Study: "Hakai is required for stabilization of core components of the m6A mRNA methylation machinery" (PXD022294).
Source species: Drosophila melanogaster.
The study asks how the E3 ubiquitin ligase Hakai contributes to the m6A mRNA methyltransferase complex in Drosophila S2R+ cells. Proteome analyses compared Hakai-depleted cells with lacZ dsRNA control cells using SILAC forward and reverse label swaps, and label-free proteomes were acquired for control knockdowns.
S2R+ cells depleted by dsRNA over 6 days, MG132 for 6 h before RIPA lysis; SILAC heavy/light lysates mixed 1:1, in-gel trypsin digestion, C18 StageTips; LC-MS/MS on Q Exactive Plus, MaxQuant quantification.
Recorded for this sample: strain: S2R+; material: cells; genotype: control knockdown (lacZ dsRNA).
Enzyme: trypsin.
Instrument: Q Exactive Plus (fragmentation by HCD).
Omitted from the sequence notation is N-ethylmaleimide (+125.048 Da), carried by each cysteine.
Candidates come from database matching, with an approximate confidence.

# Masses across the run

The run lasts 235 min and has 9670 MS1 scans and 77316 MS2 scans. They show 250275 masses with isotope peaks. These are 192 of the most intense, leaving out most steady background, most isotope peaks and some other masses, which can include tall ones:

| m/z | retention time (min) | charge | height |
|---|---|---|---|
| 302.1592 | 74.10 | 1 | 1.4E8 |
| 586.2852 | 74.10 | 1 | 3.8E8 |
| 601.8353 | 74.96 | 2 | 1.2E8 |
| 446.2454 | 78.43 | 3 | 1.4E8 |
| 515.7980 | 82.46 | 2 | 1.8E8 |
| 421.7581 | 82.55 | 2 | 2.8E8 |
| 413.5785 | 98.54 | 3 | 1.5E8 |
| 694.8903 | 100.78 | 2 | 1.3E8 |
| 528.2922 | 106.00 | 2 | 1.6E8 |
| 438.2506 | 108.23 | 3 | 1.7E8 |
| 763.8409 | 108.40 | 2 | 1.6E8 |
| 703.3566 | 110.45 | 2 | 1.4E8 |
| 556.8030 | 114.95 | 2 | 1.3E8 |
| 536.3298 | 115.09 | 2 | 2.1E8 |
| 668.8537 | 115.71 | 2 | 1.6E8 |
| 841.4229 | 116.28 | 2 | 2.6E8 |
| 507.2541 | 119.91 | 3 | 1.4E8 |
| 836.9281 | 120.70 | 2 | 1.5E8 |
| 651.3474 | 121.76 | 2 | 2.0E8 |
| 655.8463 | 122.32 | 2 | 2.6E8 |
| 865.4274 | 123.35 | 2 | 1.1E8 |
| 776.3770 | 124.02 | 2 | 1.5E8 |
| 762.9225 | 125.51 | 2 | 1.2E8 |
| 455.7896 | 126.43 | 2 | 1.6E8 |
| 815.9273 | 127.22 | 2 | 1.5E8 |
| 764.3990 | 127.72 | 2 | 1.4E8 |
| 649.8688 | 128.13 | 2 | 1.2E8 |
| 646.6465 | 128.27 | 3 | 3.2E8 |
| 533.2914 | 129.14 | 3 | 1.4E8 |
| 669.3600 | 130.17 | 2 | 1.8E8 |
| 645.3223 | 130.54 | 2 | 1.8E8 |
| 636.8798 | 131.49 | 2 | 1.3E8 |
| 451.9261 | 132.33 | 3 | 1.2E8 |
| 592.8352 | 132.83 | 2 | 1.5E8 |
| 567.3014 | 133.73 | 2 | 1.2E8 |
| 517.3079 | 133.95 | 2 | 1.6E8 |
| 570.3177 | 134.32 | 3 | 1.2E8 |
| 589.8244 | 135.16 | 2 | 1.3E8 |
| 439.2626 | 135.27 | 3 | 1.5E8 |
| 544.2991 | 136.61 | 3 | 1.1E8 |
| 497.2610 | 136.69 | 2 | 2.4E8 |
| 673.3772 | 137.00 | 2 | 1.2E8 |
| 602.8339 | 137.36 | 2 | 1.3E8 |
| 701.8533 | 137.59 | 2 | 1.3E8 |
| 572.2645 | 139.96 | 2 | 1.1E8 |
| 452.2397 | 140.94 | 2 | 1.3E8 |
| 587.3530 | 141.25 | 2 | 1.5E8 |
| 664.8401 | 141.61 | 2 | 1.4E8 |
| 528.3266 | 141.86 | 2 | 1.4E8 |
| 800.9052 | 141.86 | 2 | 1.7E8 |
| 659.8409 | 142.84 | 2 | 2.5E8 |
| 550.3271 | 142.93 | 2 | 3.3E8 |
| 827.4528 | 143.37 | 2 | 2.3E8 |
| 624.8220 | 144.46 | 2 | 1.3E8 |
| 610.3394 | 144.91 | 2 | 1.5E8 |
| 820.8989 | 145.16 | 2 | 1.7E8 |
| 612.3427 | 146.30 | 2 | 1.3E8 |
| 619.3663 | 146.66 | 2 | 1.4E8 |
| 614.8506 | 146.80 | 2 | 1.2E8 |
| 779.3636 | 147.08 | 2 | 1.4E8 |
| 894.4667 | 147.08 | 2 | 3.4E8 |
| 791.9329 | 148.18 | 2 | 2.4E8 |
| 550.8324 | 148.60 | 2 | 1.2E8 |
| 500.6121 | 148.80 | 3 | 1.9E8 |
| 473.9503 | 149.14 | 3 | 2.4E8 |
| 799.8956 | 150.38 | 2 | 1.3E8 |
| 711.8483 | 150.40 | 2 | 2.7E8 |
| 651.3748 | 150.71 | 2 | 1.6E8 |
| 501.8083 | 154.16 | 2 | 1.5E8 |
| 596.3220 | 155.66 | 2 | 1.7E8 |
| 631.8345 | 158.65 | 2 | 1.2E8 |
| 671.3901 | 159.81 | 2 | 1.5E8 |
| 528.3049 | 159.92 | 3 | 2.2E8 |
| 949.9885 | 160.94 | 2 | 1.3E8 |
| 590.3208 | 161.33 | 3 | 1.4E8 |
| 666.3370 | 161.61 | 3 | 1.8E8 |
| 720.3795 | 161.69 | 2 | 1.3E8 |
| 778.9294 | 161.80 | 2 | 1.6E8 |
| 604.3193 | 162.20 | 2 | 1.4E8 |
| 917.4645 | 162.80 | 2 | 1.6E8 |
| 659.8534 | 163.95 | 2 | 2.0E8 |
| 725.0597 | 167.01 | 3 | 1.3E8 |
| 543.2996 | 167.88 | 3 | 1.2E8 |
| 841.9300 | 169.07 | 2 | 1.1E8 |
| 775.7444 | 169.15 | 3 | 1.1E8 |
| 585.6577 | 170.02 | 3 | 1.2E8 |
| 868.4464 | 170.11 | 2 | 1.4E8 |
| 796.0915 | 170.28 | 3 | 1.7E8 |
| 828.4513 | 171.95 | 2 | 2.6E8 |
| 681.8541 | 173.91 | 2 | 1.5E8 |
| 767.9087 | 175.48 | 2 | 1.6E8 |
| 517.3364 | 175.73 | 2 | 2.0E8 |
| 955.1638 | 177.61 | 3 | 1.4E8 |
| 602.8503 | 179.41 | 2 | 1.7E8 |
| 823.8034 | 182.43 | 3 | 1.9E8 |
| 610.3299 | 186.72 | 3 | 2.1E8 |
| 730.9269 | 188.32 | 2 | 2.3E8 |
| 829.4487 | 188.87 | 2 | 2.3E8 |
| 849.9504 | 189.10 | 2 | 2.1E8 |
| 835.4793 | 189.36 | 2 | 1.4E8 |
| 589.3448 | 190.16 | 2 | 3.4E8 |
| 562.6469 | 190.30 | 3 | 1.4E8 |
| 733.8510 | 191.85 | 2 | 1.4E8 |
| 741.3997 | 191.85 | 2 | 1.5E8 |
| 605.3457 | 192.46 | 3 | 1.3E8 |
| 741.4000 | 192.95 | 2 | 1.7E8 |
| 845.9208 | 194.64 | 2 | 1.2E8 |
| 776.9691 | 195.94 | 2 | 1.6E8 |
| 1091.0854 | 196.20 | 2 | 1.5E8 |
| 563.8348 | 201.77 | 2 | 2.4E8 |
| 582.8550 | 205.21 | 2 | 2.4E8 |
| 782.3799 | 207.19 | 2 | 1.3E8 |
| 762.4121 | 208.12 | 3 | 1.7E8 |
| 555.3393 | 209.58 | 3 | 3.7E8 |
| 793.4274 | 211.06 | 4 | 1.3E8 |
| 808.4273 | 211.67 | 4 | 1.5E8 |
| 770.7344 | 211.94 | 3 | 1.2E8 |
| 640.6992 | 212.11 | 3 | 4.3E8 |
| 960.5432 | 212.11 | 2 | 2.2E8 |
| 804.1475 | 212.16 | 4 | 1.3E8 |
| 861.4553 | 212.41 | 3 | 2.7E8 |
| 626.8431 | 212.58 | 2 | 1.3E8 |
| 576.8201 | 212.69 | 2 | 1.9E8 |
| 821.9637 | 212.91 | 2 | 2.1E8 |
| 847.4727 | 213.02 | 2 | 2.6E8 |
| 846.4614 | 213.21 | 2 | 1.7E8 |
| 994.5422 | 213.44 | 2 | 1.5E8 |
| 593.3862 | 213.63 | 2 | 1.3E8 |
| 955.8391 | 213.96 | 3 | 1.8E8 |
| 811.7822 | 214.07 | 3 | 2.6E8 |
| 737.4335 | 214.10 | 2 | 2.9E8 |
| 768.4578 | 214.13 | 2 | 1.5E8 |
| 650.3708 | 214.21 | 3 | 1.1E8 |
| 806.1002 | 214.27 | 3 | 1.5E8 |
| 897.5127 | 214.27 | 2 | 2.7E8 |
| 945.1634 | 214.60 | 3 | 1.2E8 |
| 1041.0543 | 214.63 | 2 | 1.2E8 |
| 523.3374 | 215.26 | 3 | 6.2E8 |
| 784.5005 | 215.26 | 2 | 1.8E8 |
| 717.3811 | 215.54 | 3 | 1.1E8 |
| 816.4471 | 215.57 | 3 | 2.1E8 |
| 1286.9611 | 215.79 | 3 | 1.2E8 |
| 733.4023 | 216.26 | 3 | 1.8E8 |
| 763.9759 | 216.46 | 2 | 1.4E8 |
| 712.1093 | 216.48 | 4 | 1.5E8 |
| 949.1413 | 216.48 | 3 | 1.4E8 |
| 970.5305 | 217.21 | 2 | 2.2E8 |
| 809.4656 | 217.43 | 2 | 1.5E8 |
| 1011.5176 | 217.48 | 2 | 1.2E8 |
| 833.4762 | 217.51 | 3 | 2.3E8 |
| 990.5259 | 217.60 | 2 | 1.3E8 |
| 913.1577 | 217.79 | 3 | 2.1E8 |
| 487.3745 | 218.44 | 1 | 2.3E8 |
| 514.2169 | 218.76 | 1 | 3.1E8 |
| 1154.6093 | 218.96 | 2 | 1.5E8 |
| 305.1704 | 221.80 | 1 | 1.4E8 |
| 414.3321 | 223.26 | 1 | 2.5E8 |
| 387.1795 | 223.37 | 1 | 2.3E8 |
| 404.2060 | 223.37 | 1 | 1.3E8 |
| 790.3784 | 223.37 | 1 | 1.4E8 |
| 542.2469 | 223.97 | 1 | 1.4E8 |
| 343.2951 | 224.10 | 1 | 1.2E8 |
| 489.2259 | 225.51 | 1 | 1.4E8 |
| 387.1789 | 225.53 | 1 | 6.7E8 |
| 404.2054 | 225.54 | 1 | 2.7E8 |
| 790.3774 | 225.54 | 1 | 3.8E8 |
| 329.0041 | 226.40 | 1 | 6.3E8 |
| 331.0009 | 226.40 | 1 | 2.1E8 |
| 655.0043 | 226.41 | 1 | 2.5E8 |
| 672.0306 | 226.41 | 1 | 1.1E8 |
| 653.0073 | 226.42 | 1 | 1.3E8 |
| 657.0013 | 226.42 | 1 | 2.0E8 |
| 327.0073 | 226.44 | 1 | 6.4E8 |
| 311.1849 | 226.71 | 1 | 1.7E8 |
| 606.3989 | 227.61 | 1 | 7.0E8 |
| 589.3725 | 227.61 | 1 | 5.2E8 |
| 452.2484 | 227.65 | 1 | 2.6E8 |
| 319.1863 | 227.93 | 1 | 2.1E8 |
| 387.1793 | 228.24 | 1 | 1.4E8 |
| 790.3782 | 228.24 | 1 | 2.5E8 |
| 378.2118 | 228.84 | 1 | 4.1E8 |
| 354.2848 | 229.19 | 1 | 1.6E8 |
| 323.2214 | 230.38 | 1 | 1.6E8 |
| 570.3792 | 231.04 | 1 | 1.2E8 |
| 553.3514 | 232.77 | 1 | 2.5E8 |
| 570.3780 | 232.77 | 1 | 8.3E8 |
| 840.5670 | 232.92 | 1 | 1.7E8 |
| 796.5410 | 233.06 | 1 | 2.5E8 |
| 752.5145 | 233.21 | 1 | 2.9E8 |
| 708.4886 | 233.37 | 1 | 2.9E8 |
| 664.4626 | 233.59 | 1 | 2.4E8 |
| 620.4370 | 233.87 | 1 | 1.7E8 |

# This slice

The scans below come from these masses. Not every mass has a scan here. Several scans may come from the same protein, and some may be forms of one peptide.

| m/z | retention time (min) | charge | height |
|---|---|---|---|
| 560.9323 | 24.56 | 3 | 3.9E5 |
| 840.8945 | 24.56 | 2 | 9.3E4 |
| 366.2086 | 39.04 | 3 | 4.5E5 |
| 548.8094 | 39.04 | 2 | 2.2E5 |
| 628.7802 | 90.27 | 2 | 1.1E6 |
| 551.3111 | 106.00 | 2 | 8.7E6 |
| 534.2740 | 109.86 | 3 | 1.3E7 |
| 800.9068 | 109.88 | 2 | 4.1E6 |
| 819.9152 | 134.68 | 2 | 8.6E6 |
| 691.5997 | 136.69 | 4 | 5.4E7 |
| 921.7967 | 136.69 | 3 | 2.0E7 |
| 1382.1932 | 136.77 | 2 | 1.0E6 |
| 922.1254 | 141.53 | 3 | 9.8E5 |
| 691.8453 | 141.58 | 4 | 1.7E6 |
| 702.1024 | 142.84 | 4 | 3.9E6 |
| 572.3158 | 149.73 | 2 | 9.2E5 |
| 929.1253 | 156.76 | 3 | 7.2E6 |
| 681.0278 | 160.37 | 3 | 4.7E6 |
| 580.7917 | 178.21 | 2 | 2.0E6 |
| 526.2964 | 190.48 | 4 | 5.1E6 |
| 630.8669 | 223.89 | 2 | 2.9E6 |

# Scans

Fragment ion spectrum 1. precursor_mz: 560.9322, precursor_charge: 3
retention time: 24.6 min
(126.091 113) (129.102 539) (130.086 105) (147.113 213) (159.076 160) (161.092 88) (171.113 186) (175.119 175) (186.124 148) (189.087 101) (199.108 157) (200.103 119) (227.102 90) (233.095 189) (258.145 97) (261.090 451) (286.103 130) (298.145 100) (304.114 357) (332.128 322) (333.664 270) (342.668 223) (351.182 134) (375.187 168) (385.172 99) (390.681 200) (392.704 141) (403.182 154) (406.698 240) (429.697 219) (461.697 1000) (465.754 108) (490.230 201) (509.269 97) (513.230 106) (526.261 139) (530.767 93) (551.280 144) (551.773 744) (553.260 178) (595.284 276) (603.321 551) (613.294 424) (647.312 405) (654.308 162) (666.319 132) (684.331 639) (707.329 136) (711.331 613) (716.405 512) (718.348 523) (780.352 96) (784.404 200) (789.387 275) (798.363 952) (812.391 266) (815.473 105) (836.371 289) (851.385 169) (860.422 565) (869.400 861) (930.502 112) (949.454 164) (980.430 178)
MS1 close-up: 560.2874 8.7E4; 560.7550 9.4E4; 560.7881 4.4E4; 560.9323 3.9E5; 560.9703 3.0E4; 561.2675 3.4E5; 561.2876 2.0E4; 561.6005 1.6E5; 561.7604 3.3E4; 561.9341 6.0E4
Call: GGGKPESAQASGTNYEK [99%]
Peak assignments: {"y1-H2O": 129.102, "y1-NH3": 130.086, "y1": 147.113, "y2-H2O": 258.145, "b7-H2O^2": 298.145, "b8-H2O^2": 333.664, "b8^2": 342.668, "internal-PESA": 385.172, "y7-H2O^2": 390.681, "b9^2": 406.698, "y9-H2O^2": 490.230, "internal-PESAQ": 513.230, "b6": 526.261, "y4": 553.260, "b7-H2O": 595.284, "b7": 613.294, "y5": 654.308, "b8-H2O": 666.319, "b8": 684.331, "y6": 711.331, "y7-H2O": 780.352, "y7": 798.363, "b9": 812.391, "y8-H2O": 851.385, "y8": 869.400, "y9-NH3": 980.430}
Probable second peptide in the scan: TSDVIGNEKR [z=2] - y1 175.119, b2 189.087, b3 304.114, b4 403.182, y5 603.321, y6 716.405, y7 815.473, y8 930.502

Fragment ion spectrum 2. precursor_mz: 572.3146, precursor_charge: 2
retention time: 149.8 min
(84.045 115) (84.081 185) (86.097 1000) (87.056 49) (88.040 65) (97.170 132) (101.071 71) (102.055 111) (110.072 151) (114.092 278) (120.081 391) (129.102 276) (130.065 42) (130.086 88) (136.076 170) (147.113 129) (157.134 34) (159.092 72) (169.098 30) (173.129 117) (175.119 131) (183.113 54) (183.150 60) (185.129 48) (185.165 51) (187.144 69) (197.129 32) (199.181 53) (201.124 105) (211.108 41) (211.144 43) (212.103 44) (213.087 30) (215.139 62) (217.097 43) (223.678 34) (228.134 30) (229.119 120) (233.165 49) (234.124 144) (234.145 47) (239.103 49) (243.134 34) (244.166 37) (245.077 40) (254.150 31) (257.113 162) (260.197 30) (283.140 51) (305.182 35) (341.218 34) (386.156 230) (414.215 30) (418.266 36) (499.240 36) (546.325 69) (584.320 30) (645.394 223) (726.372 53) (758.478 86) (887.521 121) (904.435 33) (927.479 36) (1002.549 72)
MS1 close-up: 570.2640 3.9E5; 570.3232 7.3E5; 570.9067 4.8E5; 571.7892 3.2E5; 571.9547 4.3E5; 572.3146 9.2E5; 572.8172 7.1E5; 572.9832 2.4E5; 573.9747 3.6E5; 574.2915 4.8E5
Call: [Acetyl]-VDEIVQLASK [85%]
Peak assignments: {"immonium E-H2O": 84.045, "immonium K-NH3": 84.081, "immonium L/I": 86.097, "immonium D": 88.040, "immonium Q": 101.071, "immonium E": 102.055, "a1": 114.092, "y1-H2O": 129.102, "y1-NH3": 130.086, "y1": 147.113, "internal-LA-CO": 157.134, "internal-LA": 185.129, "internal-EI-CO": 215.139, "internal-VQ": 228.134, "a2": 229.119, "y2": 234.145, "b2-H2O": 239.103, "internal-EI": 243.134, "internal-DE": 245.077, "b2": 257.113, "y3": 305.182, "internal-IVQ": 341.218, "b3": 386.156, "y4": 418.266, "b4": 499.240, "y5": 546.325, "y6": 645.394, "b6": 726.372, "y7": 758.478, "y8": 887.521, "y9": 1002.549}

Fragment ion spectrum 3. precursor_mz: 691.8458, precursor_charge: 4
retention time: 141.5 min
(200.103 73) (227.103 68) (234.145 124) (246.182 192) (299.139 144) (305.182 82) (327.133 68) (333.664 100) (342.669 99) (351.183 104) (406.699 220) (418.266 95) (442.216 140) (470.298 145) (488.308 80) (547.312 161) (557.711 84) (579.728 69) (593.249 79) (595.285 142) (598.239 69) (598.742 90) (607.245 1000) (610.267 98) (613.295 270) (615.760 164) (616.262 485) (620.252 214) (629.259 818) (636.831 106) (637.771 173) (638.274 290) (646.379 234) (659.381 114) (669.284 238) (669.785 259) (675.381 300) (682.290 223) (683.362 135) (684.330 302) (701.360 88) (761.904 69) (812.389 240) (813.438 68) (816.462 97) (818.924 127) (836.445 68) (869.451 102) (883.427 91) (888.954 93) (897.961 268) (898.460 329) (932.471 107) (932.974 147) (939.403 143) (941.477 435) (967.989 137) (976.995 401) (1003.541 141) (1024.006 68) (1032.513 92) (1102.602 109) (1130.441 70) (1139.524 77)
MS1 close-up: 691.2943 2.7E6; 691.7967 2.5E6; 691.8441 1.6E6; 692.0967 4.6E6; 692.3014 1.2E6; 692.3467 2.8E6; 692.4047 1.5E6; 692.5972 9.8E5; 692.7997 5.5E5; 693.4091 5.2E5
Relative to scan 1, the neutral mass is about 1083.58 Da heavier. Recurring here: that scan's b7, b8, b8^2, b9 and b9^2.
Call: GGGKPESAQASGTNYEKVDEIVQ[Deamidated]LASK [99%]
Peak assignments: {"y2": 234.145, "y3": 305.182, "b8-H2O^2": 333.664, "b8^2": 342.669, "b9^2": 406.699, "y4": 418.266, "b10^2": 442.216, "y5": 547.312, "b7-H2O": 595.285, "b7": 613.295, "y6": 646.379, "b8": 684.330, "y13^2": 761.904, "b9": 812.389, "y14^2": 818.924, "y15^2": 869.451, "b10": 883.427, "y16-H2O^2": 888.954, "y16^2": 897.961, "y16^2 isotope": 898.460, "y17-H2O^2": 932.471, "y17-H2O^2 isotope": 932.974, "y17^2": 941.477, "y18-H2O^2": 967.989, "y18^2": 976.995, "y19-NH3^2": 1032.513, "y10": 1102.602}

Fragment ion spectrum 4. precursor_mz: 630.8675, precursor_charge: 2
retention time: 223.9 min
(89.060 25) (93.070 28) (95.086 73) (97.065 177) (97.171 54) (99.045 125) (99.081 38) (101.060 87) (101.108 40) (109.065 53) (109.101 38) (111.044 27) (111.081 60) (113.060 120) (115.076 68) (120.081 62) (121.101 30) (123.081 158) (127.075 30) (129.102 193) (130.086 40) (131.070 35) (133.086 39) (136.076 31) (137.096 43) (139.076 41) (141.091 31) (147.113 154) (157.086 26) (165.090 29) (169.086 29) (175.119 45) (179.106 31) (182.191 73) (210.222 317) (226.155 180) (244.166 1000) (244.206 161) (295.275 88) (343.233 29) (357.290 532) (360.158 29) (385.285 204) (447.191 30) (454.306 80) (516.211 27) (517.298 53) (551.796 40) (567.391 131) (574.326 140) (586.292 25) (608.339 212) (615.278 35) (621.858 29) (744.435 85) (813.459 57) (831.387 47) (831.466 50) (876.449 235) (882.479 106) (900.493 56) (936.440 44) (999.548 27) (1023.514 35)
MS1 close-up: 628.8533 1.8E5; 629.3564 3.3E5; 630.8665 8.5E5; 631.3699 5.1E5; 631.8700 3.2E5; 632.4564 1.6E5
Call: no peptide assigned

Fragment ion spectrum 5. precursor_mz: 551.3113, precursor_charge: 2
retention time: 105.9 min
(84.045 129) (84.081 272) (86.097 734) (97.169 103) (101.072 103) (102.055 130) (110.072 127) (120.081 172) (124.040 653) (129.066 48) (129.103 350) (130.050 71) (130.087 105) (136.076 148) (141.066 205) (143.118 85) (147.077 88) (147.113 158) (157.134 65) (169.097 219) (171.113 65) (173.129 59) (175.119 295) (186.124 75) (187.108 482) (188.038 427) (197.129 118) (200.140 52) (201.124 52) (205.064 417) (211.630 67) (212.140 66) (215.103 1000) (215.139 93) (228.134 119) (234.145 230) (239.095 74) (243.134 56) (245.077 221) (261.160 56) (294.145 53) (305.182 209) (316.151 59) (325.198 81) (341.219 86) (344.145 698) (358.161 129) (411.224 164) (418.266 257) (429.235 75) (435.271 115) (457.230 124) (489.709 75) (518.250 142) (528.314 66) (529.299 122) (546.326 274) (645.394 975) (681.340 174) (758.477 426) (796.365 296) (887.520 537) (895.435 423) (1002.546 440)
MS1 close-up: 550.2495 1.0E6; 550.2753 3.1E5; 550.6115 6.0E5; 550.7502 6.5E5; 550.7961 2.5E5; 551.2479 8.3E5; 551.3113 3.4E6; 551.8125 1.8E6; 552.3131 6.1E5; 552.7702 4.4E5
Relative to scan 2, this peptide measures about 42.01 Da lighter. The peaks in common include scan 2's y2, y3, y4, y5, y6, y7, y8 and y9. Moved by the same mass: that scan's b2 to 215.103, b3 to 344.145, b4 to 457.230.
Call: VDEIVQLASK [99%]
Peak assignments: {"immonium E-H2O": 84.045, "immonium K-NH3": 84.081, "immonium L/I": 86.097, "immonium Q": 101.072, "immonium E": 102.055, "y1-H2O": 129.103, "y1-NH3": 130.087, "y1": 147.113, "a2": 187.108, "internal-VQ-CO": 200.140, "b2": 215.103, "internal-EI-CO": 215.139, "internal-VQ": 228.134, "y2": 234.145, "internal-EI": 243.134, "internal-DE": 245.077, "y3": 305.182, "a3": 316.151, "internal-IVQ": 341.219, "b3": 344.145, "internal-DEI": 358.161, "y4": 418.266, "a4": 429.235, "b4": 457.230, "y5-H2O": 528.314, "y5-NH3": 529.299, "y5": 546.326, "y6": 645.394, "y7": 758.477, "y8": 887.520, "y9": 1002.546}

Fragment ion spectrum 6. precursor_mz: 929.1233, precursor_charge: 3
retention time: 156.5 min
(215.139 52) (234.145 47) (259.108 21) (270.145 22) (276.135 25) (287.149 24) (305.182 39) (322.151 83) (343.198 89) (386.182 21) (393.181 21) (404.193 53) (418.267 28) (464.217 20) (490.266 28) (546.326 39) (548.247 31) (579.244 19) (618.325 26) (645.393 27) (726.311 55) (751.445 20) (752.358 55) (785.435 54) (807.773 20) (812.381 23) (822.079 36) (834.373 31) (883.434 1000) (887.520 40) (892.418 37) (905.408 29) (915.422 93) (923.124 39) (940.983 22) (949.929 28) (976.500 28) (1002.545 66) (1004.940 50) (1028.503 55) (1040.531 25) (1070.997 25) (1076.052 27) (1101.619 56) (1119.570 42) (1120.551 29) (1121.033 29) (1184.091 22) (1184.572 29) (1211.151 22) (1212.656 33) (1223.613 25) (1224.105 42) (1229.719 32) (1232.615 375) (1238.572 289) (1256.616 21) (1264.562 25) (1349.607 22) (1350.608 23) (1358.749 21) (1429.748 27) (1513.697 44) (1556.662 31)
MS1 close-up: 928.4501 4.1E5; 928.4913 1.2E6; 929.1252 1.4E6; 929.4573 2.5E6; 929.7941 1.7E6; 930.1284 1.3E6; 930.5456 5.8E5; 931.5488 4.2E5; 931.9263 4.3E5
Call: not identified

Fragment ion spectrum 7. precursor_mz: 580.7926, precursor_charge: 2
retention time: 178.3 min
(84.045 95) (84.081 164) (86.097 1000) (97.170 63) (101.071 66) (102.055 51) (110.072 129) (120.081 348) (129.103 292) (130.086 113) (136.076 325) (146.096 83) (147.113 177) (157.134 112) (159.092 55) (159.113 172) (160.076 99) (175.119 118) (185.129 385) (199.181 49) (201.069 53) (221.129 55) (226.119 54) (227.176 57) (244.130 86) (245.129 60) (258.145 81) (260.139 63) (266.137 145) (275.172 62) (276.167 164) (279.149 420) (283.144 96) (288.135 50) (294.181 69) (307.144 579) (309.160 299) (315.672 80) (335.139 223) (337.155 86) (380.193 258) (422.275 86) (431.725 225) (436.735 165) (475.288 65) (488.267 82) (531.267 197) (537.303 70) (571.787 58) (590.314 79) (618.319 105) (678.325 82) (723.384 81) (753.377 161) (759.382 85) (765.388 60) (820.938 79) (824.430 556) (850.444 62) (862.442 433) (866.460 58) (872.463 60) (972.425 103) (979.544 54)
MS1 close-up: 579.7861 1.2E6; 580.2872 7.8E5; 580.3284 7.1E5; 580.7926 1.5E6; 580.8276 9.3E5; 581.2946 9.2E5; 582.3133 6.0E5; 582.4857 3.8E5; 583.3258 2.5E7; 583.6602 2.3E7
Call: none found

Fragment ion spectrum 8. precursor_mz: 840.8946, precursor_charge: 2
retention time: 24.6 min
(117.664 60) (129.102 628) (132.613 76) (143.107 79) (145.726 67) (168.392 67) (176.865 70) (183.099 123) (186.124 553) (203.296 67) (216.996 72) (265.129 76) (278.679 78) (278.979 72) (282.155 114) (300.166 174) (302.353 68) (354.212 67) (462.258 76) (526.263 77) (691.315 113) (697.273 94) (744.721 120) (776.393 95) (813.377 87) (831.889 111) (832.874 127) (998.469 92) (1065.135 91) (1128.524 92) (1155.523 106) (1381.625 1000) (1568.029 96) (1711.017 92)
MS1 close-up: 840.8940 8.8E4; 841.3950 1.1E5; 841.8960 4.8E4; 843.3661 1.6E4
Call: GGGKPESAQASGTNYEK [60%]
Peak assignments: {"y1-H2O": 129.102, "b4-H2O": 282.155, "b4": 300.166, "b6": 526.263, "y13^2": 691.315, "p-H2O^2": 831.889, "b13": 1128.524, "y11": 1155.523, "y13": 1381.625}

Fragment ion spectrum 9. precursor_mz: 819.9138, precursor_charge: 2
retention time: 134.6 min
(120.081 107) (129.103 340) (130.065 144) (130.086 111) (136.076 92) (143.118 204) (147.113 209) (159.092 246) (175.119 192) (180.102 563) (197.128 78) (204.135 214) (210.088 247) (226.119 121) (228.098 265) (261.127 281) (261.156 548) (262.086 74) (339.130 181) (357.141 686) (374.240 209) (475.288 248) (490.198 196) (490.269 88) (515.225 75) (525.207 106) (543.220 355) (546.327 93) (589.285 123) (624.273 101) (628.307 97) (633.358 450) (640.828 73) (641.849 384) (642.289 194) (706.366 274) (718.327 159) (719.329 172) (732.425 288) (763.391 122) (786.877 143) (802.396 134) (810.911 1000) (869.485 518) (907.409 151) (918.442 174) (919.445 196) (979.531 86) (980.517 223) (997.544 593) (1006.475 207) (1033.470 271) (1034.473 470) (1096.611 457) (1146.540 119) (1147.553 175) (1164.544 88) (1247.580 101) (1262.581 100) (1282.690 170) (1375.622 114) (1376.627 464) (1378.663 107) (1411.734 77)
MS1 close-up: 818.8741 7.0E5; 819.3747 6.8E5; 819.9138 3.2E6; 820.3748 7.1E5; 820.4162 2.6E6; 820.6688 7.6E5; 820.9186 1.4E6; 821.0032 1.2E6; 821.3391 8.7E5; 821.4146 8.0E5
Call: [Acetyl]-ANEWVQHVSATLGGK [75%]
Peak assignments: {"y1-H2O": 129.103, "y1-NH3": 130.086, "y1": 147.113, "immonium W": 159.092, "y2": 204.135, "b2-H2O": 210.088, "b2": 228.098, "y3": 261.156, "b3-H2O": 339.130, "b3": 357.141, "y4": 374.240, "y5": 475.288, "y10-H2O^2": 490.269, "a4": 515.225, "b4-H2O": 525.207, "b4": 543.220, "y6": 546.327, "b5-H2O": 624.273, "y7": 633.358, "y12^2": 641.849, "b5": 642.289, "y13^2": 706.366, "y8": 732.425, "y14^2": 763.391, "p-H2O^2": 810.911, "y9": 869.485, "b7": 907.409, "y10-H2O": 979.531, "y10-NH3": 980.517, "y10": 997.544, "b8": 1006.475, "y11": 1096.611, "b10-H2O": 1146.540, "b10": 1164.544, "b11-H2O": 1247.580, "y12": 1282.690, "b12": 1378.663, "y13": 1411.734}

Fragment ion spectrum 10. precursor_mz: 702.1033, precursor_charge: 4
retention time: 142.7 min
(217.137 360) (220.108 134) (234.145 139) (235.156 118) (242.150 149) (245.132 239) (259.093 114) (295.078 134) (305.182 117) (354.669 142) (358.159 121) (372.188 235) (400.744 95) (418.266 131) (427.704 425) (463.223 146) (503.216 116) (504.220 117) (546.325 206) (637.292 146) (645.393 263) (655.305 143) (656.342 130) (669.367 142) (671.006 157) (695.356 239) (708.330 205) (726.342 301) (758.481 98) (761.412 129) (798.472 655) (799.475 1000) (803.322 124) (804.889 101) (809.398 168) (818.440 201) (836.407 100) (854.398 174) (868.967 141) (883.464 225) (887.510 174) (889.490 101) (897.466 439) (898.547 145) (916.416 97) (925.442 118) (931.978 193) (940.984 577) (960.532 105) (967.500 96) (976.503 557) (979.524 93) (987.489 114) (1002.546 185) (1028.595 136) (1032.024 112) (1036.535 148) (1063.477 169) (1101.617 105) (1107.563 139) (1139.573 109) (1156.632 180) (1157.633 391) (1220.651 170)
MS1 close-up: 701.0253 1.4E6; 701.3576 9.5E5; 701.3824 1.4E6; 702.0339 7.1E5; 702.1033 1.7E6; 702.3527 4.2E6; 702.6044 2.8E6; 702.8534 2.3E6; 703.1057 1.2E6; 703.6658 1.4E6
Compared with scan 2, this peptide measures about 1661.77 Da heavier. The peaks in common include that scan's y2, y3, y4, y5, y6, y7 and y9.
Call: [Acetyl]-GGGKPESAQASGTNYEKVDEIVQLASK [50%]
Peak assignments: {"y2": 234.145, "internal-QL": 242.150, "y3": 305.182, "b8-H2O^2": 354.669, "internal-DEI": 358.159, "y4": 418.266, "b9^2": 427.704, "b10^2": 463.223, "y5": 546.325, "b7-H2O": 637.292, "y6": 645.393, "b7": 655.305, "b8-H2O": 708.330, "b8": 726.342, "y7": 758.481, "y13^2": 761.412, "y14^2": 818.440, "b9": 854.398, "y16^2": 897.466, "b10": 925.442, "y17-H2O^2": 931.978, "y17^2": 940.984, "y18-H2O^2": 967.500, "y18^2": 976.503, "y9": 1002.546, "y19-NH3^2": 1032.024, "y10": 1101.617}

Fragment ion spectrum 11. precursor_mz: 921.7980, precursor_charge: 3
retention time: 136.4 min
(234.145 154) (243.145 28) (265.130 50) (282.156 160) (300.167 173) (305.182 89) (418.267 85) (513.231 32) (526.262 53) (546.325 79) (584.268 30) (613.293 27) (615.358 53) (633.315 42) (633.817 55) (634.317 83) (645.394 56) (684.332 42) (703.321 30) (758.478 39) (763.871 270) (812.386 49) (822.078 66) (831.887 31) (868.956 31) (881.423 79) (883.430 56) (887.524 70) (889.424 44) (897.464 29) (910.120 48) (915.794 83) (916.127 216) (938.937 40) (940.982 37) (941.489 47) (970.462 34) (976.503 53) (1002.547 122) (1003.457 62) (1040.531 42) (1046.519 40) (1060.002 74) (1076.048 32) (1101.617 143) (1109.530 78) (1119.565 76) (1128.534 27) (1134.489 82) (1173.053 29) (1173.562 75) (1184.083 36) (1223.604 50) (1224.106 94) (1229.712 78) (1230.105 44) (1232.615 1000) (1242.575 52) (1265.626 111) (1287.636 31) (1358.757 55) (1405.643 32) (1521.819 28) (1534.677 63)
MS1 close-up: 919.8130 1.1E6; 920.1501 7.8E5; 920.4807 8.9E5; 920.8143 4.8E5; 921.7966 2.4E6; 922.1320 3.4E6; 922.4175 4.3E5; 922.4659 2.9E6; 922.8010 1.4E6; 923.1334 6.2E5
Relative to scan 3, the neutral mass is about 0.98 Da lighter. Recurring here: that scan's b7, b8, b9, b10, y2, y3 and y4. Shifted by that mass, divided by the ion's charge: that scan's y5 to 546.325, y6 to 645.394, y10 to 1101.617, y15^2 to 868.956, y16^2 to 897.464.
Call: GGGKPESAQASGTNYEKVDEIVQLASK [99%]
Peak assignments: {"y2": 234.145, "internal-GGK": 243.145, "b4-H2O": 282.156, "b4": 300.167, "y3": 305.182, "y4": 418.267, "internal-PESAQ": 513.231, "b6": 526.262, "y5": 546.325, "internal-PESAQA": 584.268, "b7": 613.293, "y11^2": 615.358, "y6": 645.394, "b8": 684.332, "b15^2": 703.321, "y7": 758.478, "b9": 812.386, "b17^2": 831.887, "y15^2": 868.956, "b18^2": 881.423, "b10": 883.430, "y8": 887.524, "y16^2": 897.464, "p-H2O^3": 915.794, "p-NH3^3": 916.127, "b19^2": 938.937, "y17^2": 940.982, "y17^2 isotope": 941.489, "b11": 970.462, "y18^2": 976.503, "y9": 1002.547, "b20^2": 1003.457, "y19^2": 1040.531, "b21^2": 1060.002, "y20^2": 1076.048, "y10": 1101.617, "b22^2": 1109.530, "y21^2": 1119.565, "b13": 1128.534, "b23^2": 1173.562, "y22^2": 1184.083, "y23-H2O^2": 1223.604, "y23-NH3^2": 1224.106, "y11": 1229.712, "b24^2": 1230.105, "y23^2": 1232.615, "b14": 1242.575, "b25^2": 1265.626, "y12": 1358.757, "b15": 1405.643, "y13": 1521.819, "b16": 1534.677}

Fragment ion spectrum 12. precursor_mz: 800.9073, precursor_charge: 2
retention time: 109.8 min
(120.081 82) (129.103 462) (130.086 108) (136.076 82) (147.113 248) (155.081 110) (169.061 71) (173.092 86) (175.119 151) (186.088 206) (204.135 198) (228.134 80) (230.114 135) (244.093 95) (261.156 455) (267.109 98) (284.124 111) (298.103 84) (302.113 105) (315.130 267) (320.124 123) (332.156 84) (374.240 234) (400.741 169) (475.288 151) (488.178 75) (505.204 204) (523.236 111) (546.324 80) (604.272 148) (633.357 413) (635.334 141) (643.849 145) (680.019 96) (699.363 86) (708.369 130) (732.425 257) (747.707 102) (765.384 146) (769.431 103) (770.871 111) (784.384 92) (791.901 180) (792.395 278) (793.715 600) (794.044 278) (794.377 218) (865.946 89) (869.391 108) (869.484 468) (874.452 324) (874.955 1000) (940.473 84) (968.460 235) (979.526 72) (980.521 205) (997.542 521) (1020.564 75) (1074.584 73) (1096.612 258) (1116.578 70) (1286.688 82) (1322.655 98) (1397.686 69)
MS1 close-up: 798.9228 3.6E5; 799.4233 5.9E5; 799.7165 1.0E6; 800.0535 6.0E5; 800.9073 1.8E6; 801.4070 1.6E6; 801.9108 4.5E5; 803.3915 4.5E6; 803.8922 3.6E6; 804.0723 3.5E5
Call: ANEW[Trp->Kynurenin]VQHVSATLGGK [90%]
Peak assignments: {"y1-H2O": 129.103, "y1-NH3": 130.086, "y1": 147.113, "internal-AT-H2O": 155.081, "b2-NH3": 169.061, "internal-AT": 173.092, "b2": 186.088, "y2": 204.135, "internal-VQ": 228.134, "internal-NE": 244.093, "y3": 261.156, "b3-NH3": 298.103, "internal-EW[Trp->Kynurenin]-H2O": 302.113, "b3": 315.130, "internal-EW[Trp->Kynurenin]": 320.124, "y4": 374.240, "y5": 475.288, "b4-NH3": 488.178, "b4": 505.204, "y6": 546.324, "b5": 604.272, "y7": 633.357, "y12-NH3^2": 635.334, "y12^2": 643.849, "y13-H2O^2": 699.363, "y13^2": 708.369, "y8": 732.425, "y14^2": 765.384, "p-H2O^2": 791.901, "p-NH3^2": 792.395, "b7": 869.391, "y9": 869.484, "b8": 968.460, "y10-H2O": 979.526, "y10-NH3": 980.521, "y10": 997.542, "y11": 1096.612, "y12": 1286.688, "b12-H2O": 1322.655, "b13": 1397.686}

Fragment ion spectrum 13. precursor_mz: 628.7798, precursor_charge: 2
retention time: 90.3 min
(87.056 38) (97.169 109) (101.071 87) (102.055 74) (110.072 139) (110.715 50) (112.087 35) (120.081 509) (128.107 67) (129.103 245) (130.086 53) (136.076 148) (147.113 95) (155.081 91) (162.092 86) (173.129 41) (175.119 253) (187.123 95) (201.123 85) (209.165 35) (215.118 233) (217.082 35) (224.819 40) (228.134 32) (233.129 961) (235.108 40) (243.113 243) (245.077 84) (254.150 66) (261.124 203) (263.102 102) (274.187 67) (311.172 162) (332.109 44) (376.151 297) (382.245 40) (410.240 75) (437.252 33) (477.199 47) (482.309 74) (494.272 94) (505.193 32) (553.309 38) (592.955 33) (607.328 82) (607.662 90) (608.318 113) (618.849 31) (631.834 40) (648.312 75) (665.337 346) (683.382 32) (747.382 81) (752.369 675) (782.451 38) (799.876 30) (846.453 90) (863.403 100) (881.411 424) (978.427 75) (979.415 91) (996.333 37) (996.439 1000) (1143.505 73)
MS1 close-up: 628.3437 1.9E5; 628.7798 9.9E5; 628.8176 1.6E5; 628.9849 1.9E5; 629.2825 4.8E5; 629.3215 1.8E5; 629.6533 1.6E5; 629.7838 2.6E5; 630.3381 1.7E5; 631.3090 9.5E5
Call: no peptide assigned

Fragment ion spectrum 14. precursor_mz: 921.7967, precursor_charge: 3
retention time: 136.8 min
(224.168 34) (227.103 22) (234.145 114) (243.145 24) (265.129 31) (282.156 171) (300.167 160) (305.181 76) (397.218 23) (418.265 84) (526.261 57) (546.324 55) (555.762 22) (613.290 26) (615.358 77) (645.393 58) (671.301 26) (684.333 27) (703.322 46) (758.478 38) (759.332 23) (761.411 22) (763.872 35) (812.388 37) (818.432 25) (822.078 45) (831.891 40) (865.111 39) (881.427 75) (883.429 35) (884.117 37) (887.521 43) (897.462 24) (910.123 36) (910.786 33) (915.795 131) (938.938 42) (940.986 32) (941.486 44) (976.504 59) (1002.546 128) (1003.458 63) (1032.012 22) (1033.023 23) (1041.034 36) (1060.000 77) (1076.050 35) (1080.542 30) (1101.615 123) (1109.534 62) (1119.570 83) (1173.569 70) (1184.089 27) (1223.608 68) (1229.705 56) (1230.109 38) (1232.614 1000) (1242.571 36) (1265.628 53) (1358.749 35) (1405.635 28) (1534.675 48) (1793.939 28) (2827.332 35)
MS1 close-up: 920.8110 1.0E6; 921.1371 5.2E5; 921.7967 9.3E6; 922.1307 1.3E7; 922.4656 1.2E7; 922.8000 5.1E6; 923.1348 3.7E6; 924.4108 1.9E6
The same precursor as scan 11 and at about the same time. The peaks in common include scan 11's y12, y16^2, y17^2, y18^2, y20^2, y21^2, y22^2 and y23^2.
Call: GGGKPESAQASGTNYEKVDEIVQLASK [99%]
Peak assignments: {"internal-PE": 227.103, "y2": 234.145, "internal-GGK": 243.145, "b4-H2O": 282.156, "b4": 300.167, "y3": 305.181, "b5": 397.218, "y4": 418.265, "b6": 526.261, "y5": 546.324, "b13-H2O^2": 555.762, "b7": 613.290, "y11^2": 615.358, "y6": 645.393, "b8": 684.333, "b15^2": 703.322, "y7": 758.478, "b16-NH3^2": 759.332, "y13^2": 761.411, "b9": 812.388, "y14^2": 818.432, "b17^2": 831.891, "b18^2": 881.427, "b10": 883.429, "y8": 887.521, "y16^2": 897.462, "p-H2O^3": 915.795, "b19^2": 938.938, "y17^2": 940.986, "y17^2 isotope": 941.486, "y18^2": 976.504, "y9": 1002.546, "b20^2": 1003.458, "y19-NH3^2": 1032.012, "b21^2": 1060.000, "y20^2": 1076.050, "y10": 1101.615, "b22^2": 1109.534, "y21^2": 1119.570, "b23^2": 1173.569, "y22^2": 1184.089, "y23-H2O^2": 1223.608, "y11": 1229.705, "b24^2": 1230.109, "y23^2": 1232.614, "b14": 1242.571, "b25^2": 1265.628, "y12": 1358.749, "b15": 1405.635, "b16": 1534.675, "y16": 1793.939}

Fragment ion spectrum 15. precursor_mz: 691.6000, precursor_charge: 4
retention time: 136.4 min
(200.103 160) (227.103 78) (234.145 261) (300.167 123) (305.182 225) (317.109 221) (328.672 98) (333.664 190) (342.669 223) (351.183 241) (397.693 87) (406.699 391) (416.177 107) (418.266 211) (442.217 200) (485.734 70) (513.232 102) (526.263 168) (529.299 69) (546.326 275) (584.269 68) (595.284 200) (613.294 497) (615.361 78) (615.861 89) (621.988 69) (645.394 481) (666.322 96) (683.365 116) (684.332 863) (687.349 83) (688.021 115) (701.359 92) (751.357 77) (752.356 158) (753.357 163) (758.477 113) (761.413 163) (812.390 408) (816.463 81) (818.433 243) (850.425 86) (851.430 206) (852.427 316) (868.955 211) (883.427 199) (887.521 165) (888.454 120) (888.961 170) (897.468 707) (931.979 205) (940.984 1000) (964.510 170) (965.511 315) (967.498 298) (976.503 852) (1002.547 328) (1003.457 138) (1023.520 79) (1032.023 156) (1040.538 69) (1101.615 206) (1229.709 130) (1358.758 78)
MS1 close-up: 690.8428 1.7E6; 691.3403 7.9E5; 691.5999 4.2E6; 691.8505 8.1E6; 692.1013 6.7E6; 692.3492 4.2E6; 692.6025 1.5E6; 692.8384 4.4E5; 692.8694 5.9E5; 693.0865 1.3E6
Same neutral mass as scan 11, at another charge and at about the same time. Recurring here: scan 11's y11, y11^2, y12, y15^2, y16^2, y17^2, y18^2 and y19^2.
Call: GGGKPESAQASGTNYEKVDEIVQLASK [99%]
Peak assignments: {"internal-AQ": 200.103, "internal-PE": 227.103, "y2": 234.145, "b4": 300.167, "y3": 305.182, "b8-H2O^2": 333.664, "b8^2": 342.669, "b9-H2O^2": 397.693, "b9^2": 406.699, "internal-ESAQ": 416.177, "y4": 418.266, "b10^2": 442.217, "b11^2": 485.734, "internal-PESAQ": 513.232, "b6": 526.263, "y5-NH3": 529.299, "y5": 546.326, "internal-PESAQA": 584.269, "b7-H2O": 595.284, "b7": 613.294, "y11^2": 615.361, "y11^2 isotope": 615.861, "y6": 645.394, "b8-H2O": 666.322, "b8": 684.332, "p-NH3^4": 687.349, "y7": 758.477, "y13^2": 761.413, "b9": 812.390, "y14^2": 818.433, "y15^2": 868.955, "b10": 883.427, "y8": 887.521, "y16-NH3^2": 888.961, "y16^2": 897.468, "y17-H2O^2": 931.979, "y17^2": 940.984, "y18-H2O^2": 967.498, "y18^2": 976.503, "y9": 1002.547, "b20^2": 1003.457, "y19-NH3^2": 1032.023, "y19^2": 1040.538, "y10": 1101.615, "y11": 1229.709, "y12": 1358.758}

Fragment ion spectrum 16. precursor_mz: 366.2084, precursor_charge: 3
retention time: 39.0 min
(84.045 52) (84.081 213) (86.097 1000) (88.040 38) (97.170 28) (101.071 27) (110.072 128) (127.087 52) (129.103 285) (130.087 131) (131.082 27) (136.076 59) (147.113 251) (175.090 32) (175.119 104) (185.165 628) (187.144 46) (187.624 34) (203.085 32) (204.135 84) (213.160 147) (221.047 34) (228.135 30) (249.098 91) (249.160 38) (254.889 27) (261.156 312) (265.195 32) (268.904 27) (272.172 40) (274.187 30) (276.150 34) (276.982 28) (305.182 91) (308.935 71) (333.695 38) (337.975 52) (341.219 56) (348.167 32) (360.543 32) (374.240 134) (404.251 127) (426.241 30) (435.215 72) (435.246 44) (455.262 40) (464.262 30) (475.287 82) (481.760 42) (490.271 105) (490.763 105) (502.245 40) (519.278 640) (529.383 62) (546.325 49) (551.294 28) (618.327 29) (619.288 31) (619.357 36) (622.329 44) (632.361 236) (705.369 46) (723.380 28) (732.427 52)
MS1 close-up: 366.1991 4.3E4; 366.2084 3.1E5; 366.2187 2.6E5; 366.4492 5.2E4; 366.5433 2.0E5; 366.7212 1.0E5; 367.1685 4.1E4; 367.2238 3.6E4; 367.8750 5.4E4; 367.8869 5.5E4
Compared with scan 12, the neutral mass is about 504.20 Da lighter. The peaks in common include scan 12's y1, y2, y3, y4, y5, y6 and y8. Shifted by that mass: scan 12's b8 to 464.262 (b4 here).
Call: VQHVSATLGGK [99%]
Peak assignments: {"immonium Q-NH3": 84.045, "immonium K-NH3": 84.081, "immonium L/I": 86.097, "immonium Q": 101.071, "immonium H": 110.072, "y1-H2O": 129.103, "y1-NH3": 130.087, "y3^2": 131.082, "y1": 147.113, "y4^2": 187.624, "y2": 204.135, "b2": 228.135, "y3": 261.156, "b5^2": 276.150, "b3-NH3": 348.167, "y4": 374.240, "y9-H2O^2": 426.241, "y9^2": 435.246, "b4": 464.262, "y5": 475.287, "y10-H2O^2": 490.271, "y10-NH3^2": 490.763, "y6": 546.325, "b5": 551.294, "b6": 622.329, "b7-H2O": 705.369, "b7": 723.380, "y8": 732.427}

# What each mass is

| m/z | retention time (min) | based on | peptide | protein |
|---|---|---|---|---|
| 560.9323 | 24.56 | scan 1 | GGGKPESAQASGTNYEK | AlaRS |
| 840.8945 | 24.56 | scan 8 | GGGKPESAQASGTNYEK (uncertain) | AlaRS, if the peptide is right |
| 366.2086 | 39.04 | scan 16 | VQHVSATLGGK | AlaRS |
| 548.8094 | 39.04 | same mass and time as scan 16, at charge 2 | VQHVSATLGGK | AlaRS |
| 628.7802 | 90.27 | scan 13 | unknown | - |
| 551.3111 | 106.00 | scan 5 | VDEIVQLASK | AlaRS |
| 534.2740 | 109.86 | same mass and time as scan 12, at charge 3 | ANEW[Trp->Kynurenin]VQHVSATLGGK | AlaRS |
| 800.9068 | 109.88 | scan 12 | ANEW[Trp->Kynurenin]VQHVSATLGGK | AlaRS |
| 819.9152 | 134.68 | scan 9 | [Acetyl]-ANEWVQHVSATLGGK (uncertain) | AlaRS, if the peptide is right |
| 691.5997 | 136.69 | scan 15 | GGGKPESAQASGTNYEKVDEIVQLASK | AlaRS |
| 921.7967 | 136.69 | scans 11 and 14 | GGGKPESAQASGTNYEKVDEIVQLASK | AlaRS |
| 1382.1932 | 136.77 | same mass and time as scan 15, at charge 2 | GGGKPESAQASGTNYEKVDEIVQLASK | AlaRS |
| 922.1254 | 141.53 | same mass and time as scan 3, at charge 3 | GGGKPESAQASGTNYEKVDEIVQ[Deamidated]LASK | AlaRS |
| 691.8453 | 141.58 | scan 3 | GGGKPESAQASGTNYEKVDEIVQ[Deamidated]LASK | AlaRS |
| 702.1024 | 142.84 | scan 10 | [Acetyl]-GGGKPESAQASGTNYEKVDEIVQLASK (uncertain) | AlaRS, if the peptide is right |
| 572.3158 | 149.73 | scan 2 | [Acetyl]-VDEIVQLASK | AlaRS |
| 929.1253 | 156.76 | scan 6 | unknown | - |
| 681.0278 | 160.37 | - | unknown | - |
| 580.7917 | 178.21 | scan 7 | unknown | - |
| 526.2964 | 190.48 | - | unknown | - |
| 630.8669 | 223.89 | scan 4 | unknown | - |

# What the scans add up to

- Scans 1, 2, 3, 5, 11, 12, 14, 15 and 16: 5 peptides of Alanine--tRNA ligase, cytoplasmic (AlaRS, Q9VLM8). These scans cover residues 918-959 of its 966 residues. Scans 8, 9 and 10 may belong here too.